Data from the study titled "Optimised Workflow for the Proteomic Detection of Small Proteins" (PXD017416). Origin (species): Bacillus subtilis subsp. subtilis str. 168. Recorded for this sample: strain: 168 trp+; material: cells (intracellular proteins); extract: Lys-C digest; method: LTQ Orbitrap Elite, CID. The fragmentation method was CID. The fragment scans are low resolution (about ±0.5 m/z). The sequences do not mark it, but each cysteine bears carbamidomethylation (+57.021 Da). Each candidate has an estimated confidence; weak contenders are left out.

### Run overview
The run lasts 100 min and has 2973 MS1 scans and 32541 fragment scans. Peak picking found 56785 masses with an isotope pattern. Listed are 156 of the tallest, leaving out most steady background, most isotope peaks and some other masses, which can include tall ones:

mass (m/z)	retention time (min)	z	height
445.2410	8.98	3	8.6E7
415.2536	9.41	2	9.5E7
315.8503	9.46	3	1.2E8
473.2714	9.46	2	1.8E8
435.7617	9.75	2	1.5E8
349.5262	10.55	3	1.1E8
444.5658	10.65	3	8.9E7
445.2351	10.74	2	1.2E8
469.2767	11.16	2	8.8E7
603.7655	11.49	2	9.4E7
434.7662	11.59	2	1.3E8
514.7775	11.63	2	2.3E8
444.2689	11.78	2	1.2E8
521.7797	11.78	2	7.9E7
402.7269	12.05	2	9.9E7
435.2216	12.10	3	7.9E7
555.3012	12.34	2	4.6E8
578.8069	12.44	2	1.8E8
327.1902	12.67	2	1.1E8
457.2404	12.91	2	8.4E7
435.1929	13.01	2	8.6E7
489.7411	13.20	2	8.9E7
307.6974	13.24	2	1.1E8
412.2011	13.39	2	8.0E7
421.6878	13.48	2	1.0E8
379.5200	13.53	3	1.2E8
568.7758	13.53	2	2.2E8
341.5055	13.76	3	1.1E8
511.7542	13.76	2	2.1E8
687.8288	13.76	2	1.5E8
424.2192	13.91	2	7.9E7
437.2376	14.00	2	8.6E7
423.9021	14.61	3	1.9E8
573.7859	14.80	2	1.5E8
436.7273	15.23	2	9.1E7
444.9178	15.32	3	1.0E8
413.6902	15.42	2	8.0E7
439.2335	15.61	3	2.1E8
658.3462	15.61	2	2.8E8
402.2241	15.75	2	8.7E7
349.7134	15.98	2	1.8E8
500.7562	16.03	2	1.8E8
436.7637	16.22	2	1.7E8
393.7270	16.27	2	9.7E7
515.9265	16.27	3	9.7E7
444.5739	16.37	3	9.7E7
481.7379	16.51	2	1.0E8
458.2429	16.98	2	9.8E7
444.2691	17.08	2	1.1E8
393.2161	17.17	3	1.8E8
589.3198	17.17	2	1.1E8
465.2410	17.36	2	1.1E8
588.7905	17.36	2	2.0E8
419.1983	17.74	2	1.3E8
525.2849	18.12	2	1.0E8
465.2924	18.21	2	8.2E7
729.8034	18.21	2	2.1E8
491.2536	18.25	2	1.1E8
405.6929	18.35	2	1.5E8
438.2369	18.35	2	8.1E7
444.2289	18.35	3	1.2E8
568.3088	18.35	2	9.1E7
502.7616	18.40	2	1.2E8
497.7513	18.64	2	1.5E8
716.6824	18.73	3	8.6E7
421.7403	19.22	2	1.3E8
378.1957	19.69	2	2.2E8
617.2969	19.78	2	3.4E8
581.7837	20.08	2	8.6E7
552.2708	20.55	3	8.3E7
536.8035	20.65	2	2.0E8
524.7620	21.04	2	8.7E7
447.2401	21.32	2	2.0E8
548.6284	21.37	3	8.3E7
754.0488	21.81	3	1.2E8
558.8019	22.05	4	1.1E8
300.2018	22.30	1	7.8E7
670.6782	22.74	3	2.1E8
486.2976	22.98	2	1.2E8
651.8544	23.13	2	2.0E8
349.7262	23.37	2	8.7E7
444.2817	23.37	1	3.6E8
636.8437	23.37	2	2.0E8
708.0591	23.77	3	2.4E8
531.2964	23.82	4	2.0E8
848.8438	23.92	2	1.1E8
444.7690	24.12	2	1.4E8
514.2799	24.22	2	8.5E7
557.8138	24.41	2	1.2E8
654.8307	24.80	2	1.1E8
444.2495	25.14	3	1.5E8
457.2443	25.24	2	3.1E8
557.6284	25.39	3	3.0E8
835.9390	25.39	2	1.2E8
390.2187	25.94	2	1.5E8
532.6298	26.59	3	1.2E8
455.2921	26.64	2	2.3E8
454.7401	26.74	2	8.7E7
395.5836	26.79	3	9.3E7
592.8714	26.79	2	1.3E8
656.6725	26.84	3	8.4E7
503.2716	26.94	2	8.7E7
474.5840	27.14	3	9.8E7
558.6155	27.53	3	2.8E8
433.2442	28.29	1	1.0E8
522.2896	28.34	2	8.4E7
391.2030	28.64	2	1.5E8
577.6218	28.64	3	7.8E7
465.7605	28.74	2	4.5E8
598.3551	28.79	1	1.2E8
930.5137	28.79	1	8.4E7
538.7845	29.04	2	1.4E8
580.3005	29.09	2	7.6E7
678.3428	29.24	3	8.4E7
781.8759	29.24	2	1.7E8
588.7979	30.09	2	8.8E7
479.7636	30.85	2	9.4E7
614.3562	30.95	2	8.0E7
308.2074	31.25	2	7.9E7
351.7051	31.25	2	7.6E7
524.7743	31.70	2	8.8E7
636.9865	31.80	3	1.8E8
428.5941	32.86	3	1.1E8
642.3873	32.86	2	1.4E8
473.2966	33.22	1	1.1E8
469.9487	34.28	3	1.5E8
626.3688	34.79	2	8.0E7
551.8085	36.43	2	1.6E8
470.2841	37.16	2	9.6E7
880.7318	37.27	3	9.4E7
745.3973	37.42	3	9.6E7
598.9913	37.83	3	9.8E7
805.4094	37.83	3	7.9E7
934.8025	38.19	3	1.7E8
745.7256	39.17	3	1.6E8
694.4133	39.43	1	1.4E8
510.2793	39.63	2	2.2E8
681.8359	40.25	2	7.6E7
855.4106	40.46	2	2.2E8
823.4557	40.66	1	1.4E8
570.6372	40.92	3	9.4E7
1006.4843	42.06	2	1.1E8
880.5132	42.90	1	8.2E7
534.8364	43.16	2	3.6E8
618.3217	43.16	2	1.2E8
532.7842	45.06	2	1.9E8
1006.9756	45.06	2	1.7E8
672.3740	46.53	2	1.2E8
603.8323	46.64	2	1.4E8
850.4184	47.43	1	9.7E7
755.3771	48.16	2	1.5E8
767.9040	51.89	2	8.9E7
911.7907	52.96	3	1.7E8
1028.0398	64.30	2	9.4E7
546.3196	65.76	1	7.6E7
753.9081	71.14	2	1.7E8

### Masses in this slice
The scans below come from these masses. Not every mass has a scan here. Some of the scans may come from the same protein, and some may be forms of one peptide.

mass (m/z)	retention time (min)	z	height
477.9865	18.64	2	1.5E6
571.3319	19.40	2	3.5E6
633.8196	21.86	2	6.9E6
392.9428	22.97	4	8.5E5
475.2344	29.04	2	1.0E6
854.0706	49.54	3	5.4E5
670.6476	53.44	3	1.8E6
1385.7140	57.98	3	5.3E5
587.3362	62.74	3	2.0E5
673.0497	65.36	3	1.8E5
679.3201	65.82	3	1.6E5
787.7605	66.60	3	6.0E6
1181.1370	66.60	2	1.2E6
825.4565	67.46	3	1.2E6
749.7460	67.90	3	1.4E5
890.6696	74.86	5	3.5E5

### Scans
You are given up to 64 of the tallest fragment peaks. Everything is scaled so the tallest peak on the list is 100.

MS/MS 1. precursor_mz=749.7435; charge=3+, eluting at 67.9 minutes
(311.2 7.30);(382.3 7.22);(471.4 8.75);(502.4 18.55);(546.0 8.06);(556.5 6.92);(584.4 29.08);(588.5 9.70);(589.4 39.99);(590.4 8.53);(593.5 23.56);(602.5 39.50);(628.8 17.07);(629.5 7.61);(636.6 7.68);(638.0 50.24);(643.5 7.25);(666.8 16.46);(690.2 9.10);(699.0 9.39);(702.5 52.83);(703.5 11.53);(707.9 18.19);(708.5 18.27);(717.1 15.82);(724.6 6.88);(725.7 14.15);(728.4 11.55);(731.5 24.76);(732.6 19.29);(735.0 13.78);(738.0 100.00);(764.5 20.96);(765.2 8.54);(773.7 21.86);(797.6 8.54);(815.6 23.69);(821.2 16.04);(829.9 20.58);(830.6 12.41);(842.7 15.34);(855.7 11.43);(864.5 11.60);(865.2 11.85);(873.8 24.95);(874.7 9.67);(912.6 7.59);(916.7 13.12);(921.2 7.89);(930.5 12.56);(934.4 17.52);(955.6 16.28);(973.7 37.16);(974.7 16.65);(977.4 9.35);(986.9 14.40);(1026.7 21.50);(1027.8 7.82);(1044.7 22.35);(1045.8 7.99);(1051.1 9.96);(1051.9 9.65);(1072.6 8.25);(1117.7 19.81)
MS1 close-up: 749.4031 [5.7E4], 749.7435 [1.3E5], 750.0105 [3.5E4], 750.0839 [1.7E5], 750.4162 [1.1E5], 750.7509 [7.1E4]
Fragment matches: 502.4 y4, 589.4 y5, 702.5 y6, 815.6 y7, 916.7 y8, 973.7 y9, 1044.7 y10, 731.5 b7, 546.0 b10 2+, 602.5 b11 2+, 638.0 b12 2+, 717.1 b14 2+, 773.7 b15 2+, 829.9 b16 2+, 873.8 b17 2+, 986.9 b19 2+, 1051.1 b20 2+, 797.6 y7-H2O, 955.6 y9-H2O, 593.5 b11-H2O 2+, 628.8 b12-H2O 2+, 764.5 b15-H2O 2+, 921.2 b18-H2O 2+, 590.4 y5 isotope, 703.5 y6 isotope, 974.7 y9 isotope, 1045.8 y10 isotope
Peptide: ETGSLRSPDFIAGTLLSLLEK (99%)
Source protein: Benzil reductase ((S)-benzoin forming) (yueD, O32099)

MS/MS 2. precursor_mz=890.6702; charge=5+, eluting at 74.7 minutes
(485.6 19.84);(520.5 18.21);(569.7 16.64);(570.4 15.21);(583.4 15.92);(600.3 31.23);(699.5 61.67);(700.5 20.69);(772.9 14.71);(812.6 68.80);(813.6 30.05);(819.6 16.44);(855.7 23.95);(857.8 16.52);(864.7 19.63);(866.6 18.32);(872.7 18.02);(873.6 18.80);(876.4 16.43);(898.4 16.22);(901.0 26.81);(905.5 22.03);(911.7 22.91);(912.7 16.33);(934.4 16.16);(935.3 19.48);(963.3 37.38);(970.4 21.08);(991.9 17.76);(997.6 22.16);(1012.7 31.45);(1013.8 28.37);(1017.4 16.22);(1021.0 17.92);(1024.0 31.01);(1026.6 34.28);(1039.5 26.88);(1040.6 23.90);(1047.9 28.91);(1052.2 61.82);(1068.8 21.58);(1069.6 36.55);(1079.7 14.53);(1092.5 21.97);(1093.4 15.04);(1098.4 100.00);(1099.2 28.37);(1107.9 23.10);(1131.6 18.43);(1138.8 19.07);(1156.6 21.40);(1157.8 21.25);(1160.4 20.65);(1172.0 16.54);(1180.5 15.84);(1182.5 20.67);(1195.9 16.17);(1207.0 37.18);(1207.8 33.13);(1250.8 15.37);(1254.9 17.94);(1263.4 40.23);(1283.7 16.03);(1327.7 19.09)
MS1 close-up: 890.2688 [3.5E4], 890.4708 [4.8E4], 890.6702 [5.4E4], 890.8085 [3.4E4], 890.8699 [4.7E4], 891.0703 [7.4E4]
Fragment matches: none made
Peptide: unknown

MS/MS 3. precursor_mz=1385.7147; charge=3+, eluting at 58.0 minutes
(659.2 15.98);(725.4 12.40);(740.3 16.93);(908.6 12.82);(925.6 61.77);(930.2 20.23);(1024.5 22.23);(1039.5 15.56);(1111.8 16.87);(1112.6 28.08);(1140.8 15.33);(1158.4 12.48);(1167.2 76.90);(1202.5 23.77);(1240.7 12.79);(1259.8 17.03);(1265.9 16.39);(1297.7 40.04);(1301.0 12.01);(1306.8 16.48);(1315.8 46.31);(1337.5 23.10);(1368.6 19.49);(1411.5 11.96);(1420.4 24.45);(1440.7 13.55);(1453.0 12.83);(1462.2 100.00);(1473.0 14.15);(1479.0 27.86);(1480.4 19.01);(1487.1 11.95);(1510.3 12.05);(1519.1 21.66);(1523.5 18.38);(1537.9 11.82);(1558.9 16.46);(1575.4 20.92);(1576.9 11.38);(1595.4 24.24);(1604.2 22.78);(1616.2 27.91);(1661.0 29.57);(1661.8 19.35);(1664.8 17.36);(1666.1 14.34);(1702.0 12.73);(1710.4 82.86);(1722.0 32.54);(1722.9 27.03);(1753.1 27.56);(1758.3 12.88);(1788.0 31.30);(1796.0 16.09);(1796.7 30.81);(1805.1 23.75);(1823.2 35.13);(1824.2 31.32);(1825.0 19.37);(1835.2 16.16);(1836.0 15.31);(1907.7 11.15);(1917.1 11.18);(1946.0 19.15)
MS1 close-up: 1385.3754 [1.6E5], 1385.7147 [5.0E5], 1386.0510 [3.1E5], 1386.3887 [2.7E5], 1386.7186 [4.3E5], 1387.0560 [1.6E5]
Fragment matches: 925.6 y8, 1024.5 y9, 1111.8 y10, 1315.8 y12, 1479.0 y13, 1836.0 y16, 1167.2 y21 2+, 1202.5 y22 2+, 1462.2 y27 2+, 1604.2 y30 2+, 1661.0 y31 2+, 1710.4 y32 2+, 1140.8 y32 3+, 1796.7 y34 2+, 1946.0 y37 2+, 1664.8 b16, 1823.2 b18, 1616.2 b31 2+, 908.6 y8-NH3, 1240.7 y11-H2O, 1453.0 y27-H2O 2+, 1576.9 b15-NH3, 1265.9 b25-H2O 2+, 1297.7 y37 3+ or y12-H2O, 1824.2 b18 isotope
Peptide: YTGLEGDVLGIDRFGASAPGETIIN(deam)EYGFSVPNVVNRVK (85%)
Source protein: Transketolase (tkt, P45694)

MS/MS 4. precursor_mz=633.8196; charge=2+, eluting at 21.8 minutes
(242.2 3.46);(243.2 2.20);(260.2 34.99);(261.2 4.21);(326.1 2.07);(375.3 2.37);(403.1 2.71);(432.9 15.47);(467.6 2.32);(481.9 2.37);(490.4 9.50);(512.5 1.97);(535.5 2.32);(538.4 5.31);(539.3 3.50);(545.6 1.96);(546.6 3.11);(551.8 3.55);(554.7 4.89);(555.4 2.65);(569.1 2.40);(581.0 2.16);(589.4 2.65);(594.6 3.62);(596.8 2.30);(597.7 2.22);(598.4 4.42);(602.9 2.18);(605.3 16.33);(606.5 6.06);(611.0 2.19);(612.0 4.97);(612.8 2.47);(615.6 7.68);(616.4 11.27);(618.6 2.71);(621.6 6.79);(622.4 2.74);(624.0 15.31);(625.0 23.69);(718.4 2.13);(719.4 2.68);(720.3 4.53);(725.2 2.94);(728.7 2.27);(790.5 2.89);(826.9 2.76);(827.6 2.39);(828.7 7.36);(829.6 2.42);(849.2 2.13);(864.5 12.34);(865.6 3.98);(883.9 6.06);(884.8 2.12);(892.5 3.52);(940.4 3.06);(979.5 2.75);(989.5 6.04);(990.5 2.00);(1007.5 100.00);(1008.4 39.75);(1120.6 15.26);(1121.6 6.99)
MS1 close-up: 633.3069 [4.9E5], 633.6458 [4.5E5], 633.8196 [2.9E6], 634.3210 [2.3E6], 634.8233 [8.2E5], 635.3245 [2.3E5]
Fragment matches: 260.2 y2, 375.3 y3, 538.4 y4, 864.5 y7, 432.9 y7 2+, 979.5 y8, 490.4 y8 2+, 605.3 y10 2+, 403.1 b4, 616.4 b6, 892.5 b8, 1007.5 b9, 1120.6 b10, 242.2 y2-H2O, 790.5 y6-NH3, 598.4 b6-H2O, 989.5 b9-H2O, 625.0 parent-H2O 2+, 865.6 y7 isotope, 1008.4 b9 isotope, 1121.6 b10 isotope
Peptide: GTEN(deam)GRIYDIK (99%)
Source protein: Benzil reductase ((S)-benzoin forming) (yueD, O32099)

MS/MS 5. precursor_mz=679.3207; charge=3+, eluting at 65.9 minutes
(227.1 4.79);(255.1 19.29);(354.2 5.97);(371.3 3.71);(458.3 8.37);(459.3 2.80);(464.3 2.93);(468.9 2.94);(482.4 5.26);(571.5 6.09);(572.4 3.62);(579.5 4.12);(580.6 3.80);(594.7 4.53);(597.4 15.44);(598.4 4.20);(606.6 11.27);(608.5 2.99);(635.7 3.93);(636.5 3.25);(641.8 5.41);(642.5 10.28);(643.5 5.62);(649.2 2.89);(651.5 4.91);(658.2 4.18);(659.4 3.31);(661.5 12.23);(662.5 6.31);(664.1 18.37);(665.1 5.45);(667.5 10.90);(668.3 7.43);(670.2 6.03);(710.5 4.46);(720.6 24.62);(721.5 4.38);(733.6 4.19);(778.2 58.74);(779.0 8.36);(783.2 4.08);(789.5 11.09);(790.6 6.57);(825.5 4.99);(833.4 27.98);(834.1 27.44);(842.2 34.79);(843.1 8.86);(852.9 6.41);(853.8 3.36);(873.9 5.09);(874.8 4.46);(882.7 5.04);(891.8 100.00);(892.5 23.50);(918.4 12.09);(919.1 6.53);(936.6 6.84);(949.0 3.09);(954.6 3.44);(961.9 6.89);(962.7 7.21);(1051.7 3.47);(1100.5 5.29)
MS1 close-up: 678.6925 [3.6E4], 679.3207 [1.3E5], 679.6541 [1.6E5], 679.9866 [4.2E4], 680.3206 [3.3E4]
Fragment matches: 371.3 y3, 458.3 y4, 571.5 y5, 642.5 y6, 789.5 y7, 936.6 y8, 468.9 y8 2+, 1051.7 y9, 606.6 y10 2+, 664.1 y11 2+, 720.6 y12 2+, 778.2 y13 2+, 842.2 y14 2+, 891.8 y15 2+, 949.0 y16 2+, 255.1 b2, 482.4 b4, 597.4 b5, 710.5 b6, 825.5 b7, 1100.5 b9, 464.3 b4-H2O, 227.1 a2, 459.3 y4 isotope, 598.4 b5 isotope, 643.5 y6 isotope, 790.6 y7 isotope
Peptide: (+26)-IDVQDLDCDFFALSSHK (85%)
Source protein: Cysteine desulfurase SufS (sufS, O32164)

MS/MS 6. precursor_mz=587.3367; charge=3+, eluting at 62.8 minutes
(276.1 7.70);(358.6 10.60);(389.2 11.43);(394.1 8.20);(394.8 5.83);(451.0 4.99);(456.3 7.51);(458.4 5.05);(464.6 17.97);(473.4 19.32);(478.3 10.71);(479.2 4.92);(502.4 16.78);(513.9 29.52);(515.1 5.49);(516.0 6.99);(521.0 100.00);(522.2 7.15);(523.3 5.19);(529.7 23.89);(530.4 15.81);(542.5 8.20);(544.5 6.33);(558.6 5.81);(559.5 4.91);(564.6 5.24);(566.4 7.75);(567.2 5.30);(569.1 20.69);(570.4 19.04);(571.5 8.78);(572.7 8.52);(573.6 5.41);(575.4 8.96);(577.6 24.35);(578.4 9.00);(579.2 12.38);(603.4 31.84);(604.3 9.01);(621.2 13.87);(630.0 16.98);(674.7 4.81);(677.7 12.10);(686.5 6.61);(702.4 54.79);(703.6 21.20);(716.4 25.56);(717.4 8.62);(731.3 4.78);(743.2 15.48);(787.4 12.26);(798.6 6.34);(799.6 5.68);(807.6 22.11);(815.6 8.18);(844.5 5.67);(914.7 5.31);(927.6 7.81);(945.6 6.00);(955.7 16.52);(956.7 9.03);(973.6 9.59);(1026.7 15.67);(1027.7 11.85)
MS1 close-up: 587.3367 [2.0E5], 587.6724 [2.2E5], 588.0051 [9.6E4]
Compared with scan 1, the neutral mass is about 487.22 Da lighter. The peaks in common include scan 1's y4, y6, y7 and y9. Moved by the same mass, divided by the ion's charge: that scan's b11 2+ to 358.6 (b6 2+ here), b12 2+ to 394.1 (b7 2+ here), b14 2+ to 473.4 (b9 2+ here), b15 2+ to 529.7 (b10 2+ here), b17 2+ to 630.0 (b12 2+ here).
Fragment matches: 276.1 y2, 389.2 y3, 502.4 y4, 702.4 y6, 815.6 y7, 973.6 y9, 456.3 b4, 603.4 b5, 716.4 b6, 358.6 b6 2+, 787.4 b7, 394.1 b7 2+, 844.5 b8, 945.6 b9, 473.4 b9 2+, 529.7 b10 2+, 630.0 b12 2+, 686.5 b13 2+, 743.2 b14 2+, 807.6 b15 2+, 513.9 y10-H2O 2+, 521.0 b10-H2O 2+, 604.3 b5 isotope, 703.6 y6 isotope, 717.4 b6 isotope
Peptide: RSPDFIAGTLLSLLEK (99%)
Source protein: Benzil reductase ((S)-benzoin forming) (yueD, O32099)

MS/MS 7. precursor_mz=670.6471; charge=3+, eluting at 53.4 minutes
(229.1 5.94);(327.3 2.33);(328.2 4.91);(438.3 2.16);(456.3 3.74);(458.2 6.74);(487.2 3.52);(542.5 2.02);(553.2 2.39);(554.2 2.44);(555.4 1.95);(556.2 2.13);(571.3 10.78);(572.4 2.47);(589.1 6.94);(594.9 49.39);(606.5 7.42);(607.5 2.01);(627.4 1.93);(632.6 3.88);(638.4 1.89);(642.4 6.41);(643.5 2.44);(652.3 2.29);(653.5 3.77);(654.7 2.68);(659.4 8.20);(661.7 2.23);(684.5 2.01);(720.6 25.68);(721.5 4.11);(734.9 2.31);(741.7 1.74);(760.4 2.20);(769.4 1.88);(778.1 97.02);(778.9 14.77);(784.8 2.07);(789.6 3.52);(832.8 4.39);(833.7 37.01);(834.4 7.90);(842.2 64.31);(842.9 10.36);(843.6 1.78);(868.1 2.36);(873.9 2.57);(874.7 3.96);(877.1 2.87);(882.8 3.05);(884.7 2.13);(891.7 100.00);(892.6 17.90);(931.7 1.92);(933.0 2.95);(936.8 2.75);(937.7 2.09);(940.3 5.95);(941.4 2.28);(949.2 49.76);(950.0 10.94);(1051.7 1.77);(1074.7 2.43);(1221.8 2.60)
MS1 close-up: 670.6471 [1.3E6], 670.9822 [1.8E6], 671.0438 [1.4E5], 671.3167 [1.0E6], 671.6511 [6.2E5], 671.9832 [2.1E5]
Compared with scan 5, the neutral mass is about 26.02 Da lighter. The peaks in common include scan 5's y4, y6, y10 2+, y13 2+, y14 2+, y15 2+ and y16 2+. Shifted by that mass: scan 5's b2 to 229.1, b4 to 456.3, b6 to 684.5.
Fragment matches: 458.2 y4, 642.4 y6, 606.5 y10 2+, 778.1 y13 2+, 842.2 y14 2+, 891.7 y15 2+, 594.9 y15 3+, 949.2 y16 2+, 229.1 b2, 328.2 b3, 456.3 b4, 684.5 b6, 438.3 b4-H2O, 571.3 y5 or b5, 720.6 y12 2+ or b12 2+, 643.5 y6 isotope
Peptide: IDVQDLDCDFFALSSHK (99%)
Source protein: Cysteine desulfurase SufS (sufS, O32164)

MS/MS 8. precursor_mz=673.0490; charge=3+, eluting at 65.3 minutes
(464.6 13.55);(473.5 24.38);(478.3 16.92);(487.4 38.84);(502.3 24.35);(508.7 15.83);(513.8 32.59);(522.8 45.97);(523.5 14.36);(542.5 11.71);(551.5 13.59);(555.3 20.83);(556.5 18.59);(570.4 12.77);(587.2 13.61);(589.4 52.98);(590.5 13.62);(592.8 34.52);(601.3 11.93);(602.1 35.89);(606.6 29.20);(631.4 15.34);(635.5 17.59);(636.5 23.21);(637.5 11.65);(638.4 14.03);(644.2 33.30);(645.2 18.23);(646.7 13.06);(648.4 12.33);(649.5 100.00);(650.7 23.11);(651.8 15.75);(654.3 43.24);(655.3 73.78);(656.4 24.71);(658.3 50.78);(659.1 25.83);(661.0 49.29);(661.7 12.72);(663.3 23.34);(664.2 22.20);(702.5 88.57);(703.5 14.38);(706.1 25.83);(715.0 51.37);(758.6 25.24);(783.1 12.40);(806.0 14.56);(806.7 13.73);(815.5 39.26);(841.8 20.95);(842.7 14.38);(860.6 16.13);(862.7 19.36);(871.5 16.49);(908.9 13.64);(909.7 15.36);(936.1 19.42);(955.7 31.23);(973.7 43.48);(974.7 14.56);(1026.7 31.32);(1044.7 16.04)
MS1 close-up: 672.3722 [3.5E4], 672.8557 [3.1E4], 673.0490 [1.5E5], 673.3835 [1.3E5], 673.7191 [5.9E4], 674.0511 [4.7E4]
Against scan 1, the neutral mass is about 230.08 Da lighter. Recurring here: that scan's y4, y5, y6, y7 and y9. Shifted by that mass, divided by the ion's charge: scan 1's b14 2+ to 602.1 (b12 2+ here), b15 2+ to 658.3 (b13 2+ here), b16 2+ to 715.0 (b14 2+ here), b17 2+ to 758.6 (b15 2+ here), b20 2+ to 936.1 (b18 2+ here).
Fragment matches: 502.3 y4, 589.4 y5, 702.5 y6, 815.5 y7, 973.7 y9, 654.3 y18 3+, 551.5 b11 2+, 602.1 b12 2+, 658.3 b13 2+, 715.0 b14 2+, 758.6 b15 2+, 936.1 b18 2+, 487.4 y9 2+ or b9 2+, 522.8 b10 2+ or y10 2+, 871.5 b17 2+ or y16-H2O 2+, 1044.7 y10 or b10, 590.5 y5 isotope, 703.5 y6 isotope, 974.7 y9 isotope
Peptide: GSLRSPDFIAGTLLSLLEK (99%)
Source protein: Benzil reductase ((S)-benzoin forming) (yueD, O32099)

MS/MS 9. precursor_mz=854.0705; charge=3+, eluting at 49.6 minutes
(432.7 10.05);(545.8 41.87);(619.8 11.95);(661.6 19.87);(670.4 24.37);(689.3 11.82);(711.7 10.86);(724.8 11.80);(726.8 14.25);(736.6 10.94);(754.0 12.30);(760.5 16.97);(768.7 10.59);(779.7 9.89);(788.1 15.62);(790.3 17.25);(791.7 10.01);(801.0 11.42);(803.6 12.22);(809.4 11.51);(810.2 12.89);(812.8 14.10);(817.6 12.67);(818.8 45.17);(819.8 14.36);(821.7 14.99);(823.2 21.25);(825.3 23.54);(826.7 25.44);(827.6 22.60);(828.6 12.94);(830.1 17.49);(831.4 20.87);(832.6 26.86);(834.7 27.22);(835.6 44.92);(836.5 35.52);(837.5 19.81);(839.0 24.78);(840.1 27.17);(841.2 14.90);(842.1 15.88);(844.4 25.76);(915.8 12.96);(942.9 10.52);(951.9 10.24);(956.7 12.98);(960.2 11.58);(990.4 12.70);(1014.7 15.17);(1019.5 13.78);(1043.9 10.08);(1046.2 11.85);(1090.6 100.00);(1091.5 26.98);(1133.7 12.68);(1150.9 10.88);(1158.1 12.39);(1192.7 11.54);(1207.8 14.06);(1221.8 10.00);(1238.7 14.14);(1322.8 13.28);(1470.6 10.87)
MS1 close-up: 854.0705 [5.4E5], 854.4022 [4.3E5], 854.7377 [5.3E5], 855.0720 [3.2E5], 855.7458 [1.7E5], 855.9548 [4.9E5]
Fragment matches: 1090.6 y10, 545.8 y10 2+, 1322.8 y12, 1238.7 b11, 619.8 b11 2+, 670.4 b12 2+, 1470.6 b13, 1150.9 b21 2+, 840.1 b15-H2O 2+, 1091.5 y10 isotope
Peptide: EHSPDLVTMDITMPEM(ox)DGITALK (90%)
Source protein: Chemotaxis protein CheY (cheY, P24072)

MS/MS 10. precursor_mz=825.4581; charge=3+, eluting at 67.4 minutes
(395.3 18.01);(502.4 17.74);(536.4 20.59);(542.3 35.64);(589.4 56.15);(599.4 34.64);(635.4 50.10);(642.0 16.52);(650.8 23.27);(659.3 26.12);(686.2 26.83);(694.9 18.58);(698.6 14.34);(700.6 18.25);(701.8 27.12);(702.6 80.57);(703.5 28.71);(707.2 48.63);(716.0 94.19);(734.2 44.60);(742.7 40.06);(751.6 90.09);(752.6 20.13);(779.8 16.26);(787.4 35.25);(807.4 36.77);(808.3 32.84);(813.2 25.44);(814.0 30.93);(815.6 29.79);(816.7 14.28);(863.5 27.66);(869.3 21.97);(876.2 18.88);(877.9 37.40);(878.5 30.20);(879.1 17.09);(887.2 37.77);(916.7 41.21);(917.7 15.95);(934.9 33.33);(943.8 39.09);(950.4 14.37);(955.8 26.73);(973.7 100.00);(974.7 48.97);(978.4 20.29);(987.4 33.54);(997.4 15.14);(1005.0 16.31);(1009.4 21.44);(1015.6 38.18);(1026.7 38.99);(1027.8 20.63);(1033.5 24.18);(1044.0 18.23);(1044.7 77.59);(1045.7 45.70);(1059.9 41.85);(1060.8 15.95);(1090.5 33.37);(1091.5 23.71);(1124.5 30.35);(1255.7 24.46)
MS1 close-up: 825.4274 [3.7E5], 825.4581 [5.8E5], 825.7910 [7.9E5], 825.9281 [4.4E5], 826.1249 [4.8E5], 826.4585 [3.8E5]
Relative to scan 1, this peptide measures about 227.14 Da heavier. Shared peaks include that scan's y4, y5, y6, y7, y8, y9 and y10. Shifted by that mass, divided by the ion's charge: that scan's b10 2+ to 659.3 (b12 2+ here), b11 2+ to 716.0 (b13 2+ here), b12 2+ to 751.6 (b14 2+ here), b15 2+ to 887.2 (b17 2+ here), b16 2+ to 943.8 (b18 2+ here).
Fragment matches: 502.4 y4, 589.4 y5, 702.6 y6, 815.6 y7, 916.7 y8, 973.7 y9, 1044.7 y10, 1009.4 y19 2+, 1059.9 y20 2+, 1124.5 y21 2+, 659.3 b12 2+, 716.0 b13 2+, 751.6 b14 2+, 887.2 b17 2+, 943.8 b18 2+, 987.4 b19 2+, 1044.0 b20 2+, 707.2 y20 3+ or b13-H2O 2+, 703.5 y6 isotope, 816.7 y7 isotope, 917.7 y8 isotope, 974.7 y9 isotope, 1045.7 y10 isotope
Peptide: LNETGSLRSPDFIAGTLLSLLEK (99%)
Source protein: Benzil reductase ((S)-benzoin forming) (yueD, O32099)

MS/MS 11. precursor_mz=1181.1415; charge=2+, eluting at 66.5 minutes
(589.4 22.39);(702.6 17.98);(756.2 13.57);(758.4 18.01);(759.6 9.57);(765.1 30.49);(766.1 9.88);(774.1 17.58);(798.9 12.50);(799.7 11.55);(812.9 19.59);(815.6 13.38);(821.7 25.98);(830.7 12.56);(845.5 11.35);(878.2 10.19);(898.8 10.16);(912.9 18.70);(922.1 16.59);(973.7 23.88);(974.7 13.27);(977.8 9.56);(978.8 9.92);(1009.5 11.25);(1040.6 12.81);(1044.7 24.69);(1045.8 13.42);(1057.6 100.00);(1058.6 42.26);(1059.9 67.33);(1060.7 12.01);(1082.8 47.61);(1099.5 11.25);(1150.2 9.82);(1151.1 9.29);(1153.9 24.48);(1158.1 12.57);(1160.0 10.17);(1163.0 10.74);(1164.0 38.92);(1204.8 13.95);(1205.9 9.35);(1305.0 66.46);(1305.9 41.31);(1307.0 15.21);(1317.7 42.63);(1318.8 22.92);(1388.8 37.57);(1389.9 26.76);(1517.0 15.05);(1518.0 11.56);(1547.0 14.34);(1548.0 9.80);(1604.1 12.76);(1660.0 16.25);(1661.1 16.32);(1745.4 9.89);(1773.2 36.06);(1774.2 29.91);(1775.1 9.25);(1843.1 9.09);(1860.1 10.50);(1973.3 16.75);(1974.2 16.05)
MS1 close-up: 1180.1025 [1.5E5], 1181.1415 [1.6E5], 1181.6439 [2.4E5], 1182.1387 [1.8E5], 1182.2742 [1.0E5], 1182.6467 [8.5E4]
Relative to scan 10, the neutral mass is about 113.08 Da lighter. Recurring here: scan 10's y5, y6, y7, y9, y10, y19 2+ and y20 2+. Shifted by that mass, divided by the ion's charge: that scan's b17 2+ to 830.7 (b16 2+ here).
Fragment matches: 589.4 y5, 702.6 y6, 815.6 y7, 973.7 y9, 1044.7 y10, 1305.0 y12, 1517.0 y14, 1604.1 y15, 1009.5 y19 2+, 1059.9 y20 2+, 758.4 b7, 845.5 b8, 1057.6 b10, 1204.8 b11, 1317.7 b12, 1388.8 b13, 1547.0 b15, 774.1 b15 2+, 1660.0 b16, 830.7 b16 2+, 1860.1 b18, 1040.6 b10-NH3, 1843.1 b18-NH3, 759.6 b7 isotope, 974.7 y9 isotope, 1045.8 y10 isotope, 1058.6 b10 isotope, 1205.9 b11 isotope, 1305.9 y12 isotope, 1318.8 b12 isotope, 1389.9 b13 isotope, 1518.0 y14 isotope, 1548.0 b15 isotope, 1661.1 b16 isotope
Peptide: NETGSLRSPDFIAGTLLSLLEK (99%)
Source protein: Benzil reductase ((S)-benzoin forming) (yueD, O32099)

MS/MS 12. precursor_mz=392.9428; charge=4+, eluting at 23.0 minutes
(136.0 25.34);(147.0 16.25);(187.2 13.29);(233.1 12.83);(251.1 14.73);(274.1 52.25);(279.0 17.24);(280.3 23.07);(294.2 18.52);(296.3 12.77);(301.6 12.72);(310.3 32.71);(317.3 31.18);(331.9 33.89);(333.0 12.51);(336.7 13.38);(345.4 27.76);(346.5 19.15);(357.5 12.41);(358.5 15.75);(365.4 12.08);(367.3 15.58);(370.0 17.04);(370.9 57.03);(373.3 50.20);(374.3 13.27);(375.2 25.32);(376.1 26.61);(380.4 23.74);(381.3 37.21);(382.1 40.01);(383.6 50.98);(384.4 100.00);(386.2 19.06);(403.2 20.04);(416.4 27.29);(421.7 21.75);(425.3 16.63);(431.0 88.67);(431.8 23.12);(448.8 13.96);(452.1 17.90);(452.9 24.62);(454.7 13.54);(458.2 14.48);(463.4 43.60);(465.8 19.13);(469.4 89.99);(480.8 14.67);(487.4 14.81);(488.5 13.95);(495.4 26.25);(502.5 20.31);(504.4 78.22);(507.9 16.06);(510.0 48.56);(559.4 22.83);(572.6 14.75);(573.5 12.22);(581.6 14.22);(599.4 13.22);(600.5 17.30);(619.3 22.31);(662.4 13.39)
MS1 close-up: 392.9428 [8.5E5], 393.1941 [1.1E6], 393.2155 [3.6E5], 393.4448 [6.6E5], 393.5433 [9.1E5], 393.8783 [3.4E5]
Fragment matches: 147.0 y1, 381.3 y3, 452.1 y4, 662.4 y6, 331.9 y6 2+, 507.9 y9 2+, 572.6 y10 2+, 469.4 y12 3+, 279.0 b2, 559.4 b9 2+, 251.1 a2, 382.1 y7 2+ or y10 3+
Peptide: YDFEHNTPLAHPK (99%)
Source protein: Uncharacterized protein YjcM (yjcM, O31635)

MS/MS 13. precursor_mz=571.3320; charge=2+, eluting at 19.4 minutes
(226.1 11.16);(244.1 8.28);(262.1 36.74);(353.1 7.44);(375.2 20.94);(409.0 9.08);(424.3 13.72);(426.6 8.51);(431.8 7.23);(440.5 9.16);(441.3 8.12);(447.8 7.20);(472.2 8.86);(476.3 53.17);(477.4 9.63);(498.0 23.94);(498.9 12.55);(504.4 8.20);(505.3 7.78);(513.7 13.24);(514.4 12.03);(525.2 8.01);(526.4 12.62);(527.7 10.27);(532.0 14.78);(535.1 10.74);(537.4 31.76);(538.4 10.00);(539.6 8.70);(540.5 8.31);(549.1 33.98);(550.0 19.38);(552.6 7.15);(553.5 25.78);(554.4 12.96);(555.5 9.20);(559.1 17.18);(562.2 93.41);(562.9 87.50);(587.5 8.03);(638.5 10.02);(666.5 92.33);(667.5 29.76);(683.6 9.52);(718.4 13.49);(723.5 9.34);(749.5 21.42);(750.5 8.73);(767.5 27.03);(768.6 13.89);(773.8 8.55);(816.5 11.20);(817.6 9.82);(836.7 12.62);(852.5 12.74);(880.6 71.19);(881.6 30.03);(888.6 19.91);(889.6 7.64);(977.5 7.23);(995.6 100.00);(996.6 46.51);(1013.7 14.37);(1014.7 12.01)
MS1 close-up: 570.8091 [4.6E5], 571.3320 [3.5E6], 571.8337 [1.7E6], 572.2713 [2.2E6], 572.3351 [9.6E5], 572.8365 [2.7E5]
Fragment matches: 262.1 y2, 375.2 y3, 476.3 y4, 718.4 y6, 888.6 y8, 424.3 b4, 537.4 b5, 666.5 b6, 767.5 b7, 880.6 b8, 995.6 b9, 749.5 b7-H2O, 431.8 b8-H2O 2+, 977.5 b9-H2O, 562.2 parent-H2O 2+, 477.4 y4 isotope, 538.4 b5 isotope, 667.5 b6 isotope, 768.6 b7 isotope, 881.6 b8 isotope, 889.6 y8 isotope, 996.6 b9 isotope
Peptide: PRAVIETLDK (99%)
Source protein: Cysteine desulfurase SufS (sufS, O32164)

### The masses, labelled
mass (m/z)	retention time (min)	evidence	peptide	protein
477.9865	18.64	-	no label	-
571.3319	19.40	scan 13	PRAVIETLDK	sufS
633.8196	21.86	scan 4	GTEN(deam)GRIYDIK	yueD
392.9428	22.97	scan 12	YDFEHNTPLAHPK	yjcM
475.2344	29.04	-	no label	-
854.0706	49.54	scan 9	EHSPDLVTMDITMPEM(ox)DGITALK	cheY
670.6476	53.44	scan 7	IDVQDLDCDFFALSSHK	sufS
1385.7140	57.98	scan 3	YTGLEGDVLGIDRFGASAPGETIIN(deam)EYGFSVPNVVNRVK	tkt
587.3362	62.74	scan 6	RSPDFIAGTLLSLLEK	yueD
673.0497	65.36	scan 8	GSLRSPDFIAGTLLSLLEK	yueD
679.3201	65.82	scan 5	(+26)-IDVQDLDCDFFALSSHK	sufS
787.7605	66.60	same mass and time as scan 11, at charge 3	NETGSLRSPDFIAGTLLSLLEK	yueD
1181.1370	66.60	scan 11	NETGSLRSPDFIAGTLLSLLEK	yueD
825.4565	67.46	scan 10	LNETGSLRSPDFIAGTLLSLLEK	yueD
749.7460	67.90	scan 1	ETGSLRSPDFIAGTLLSLLEK	yueD
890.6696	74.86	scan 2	no label	-

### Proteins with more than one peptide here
- Scans 1, 4, 6, 8, 10 and 11: 6 peptides of Benzil reductase ((S)-benzoin forming) (yueD, O32099). These scans cover residues 207-240 of its 243 residues.
- Scans 5, 7 and 13: 2 peptides of Cysteine desulfurase SufS (sufS, O32164). These scans cover residues 34-43 and 208-224 of its 406 residues.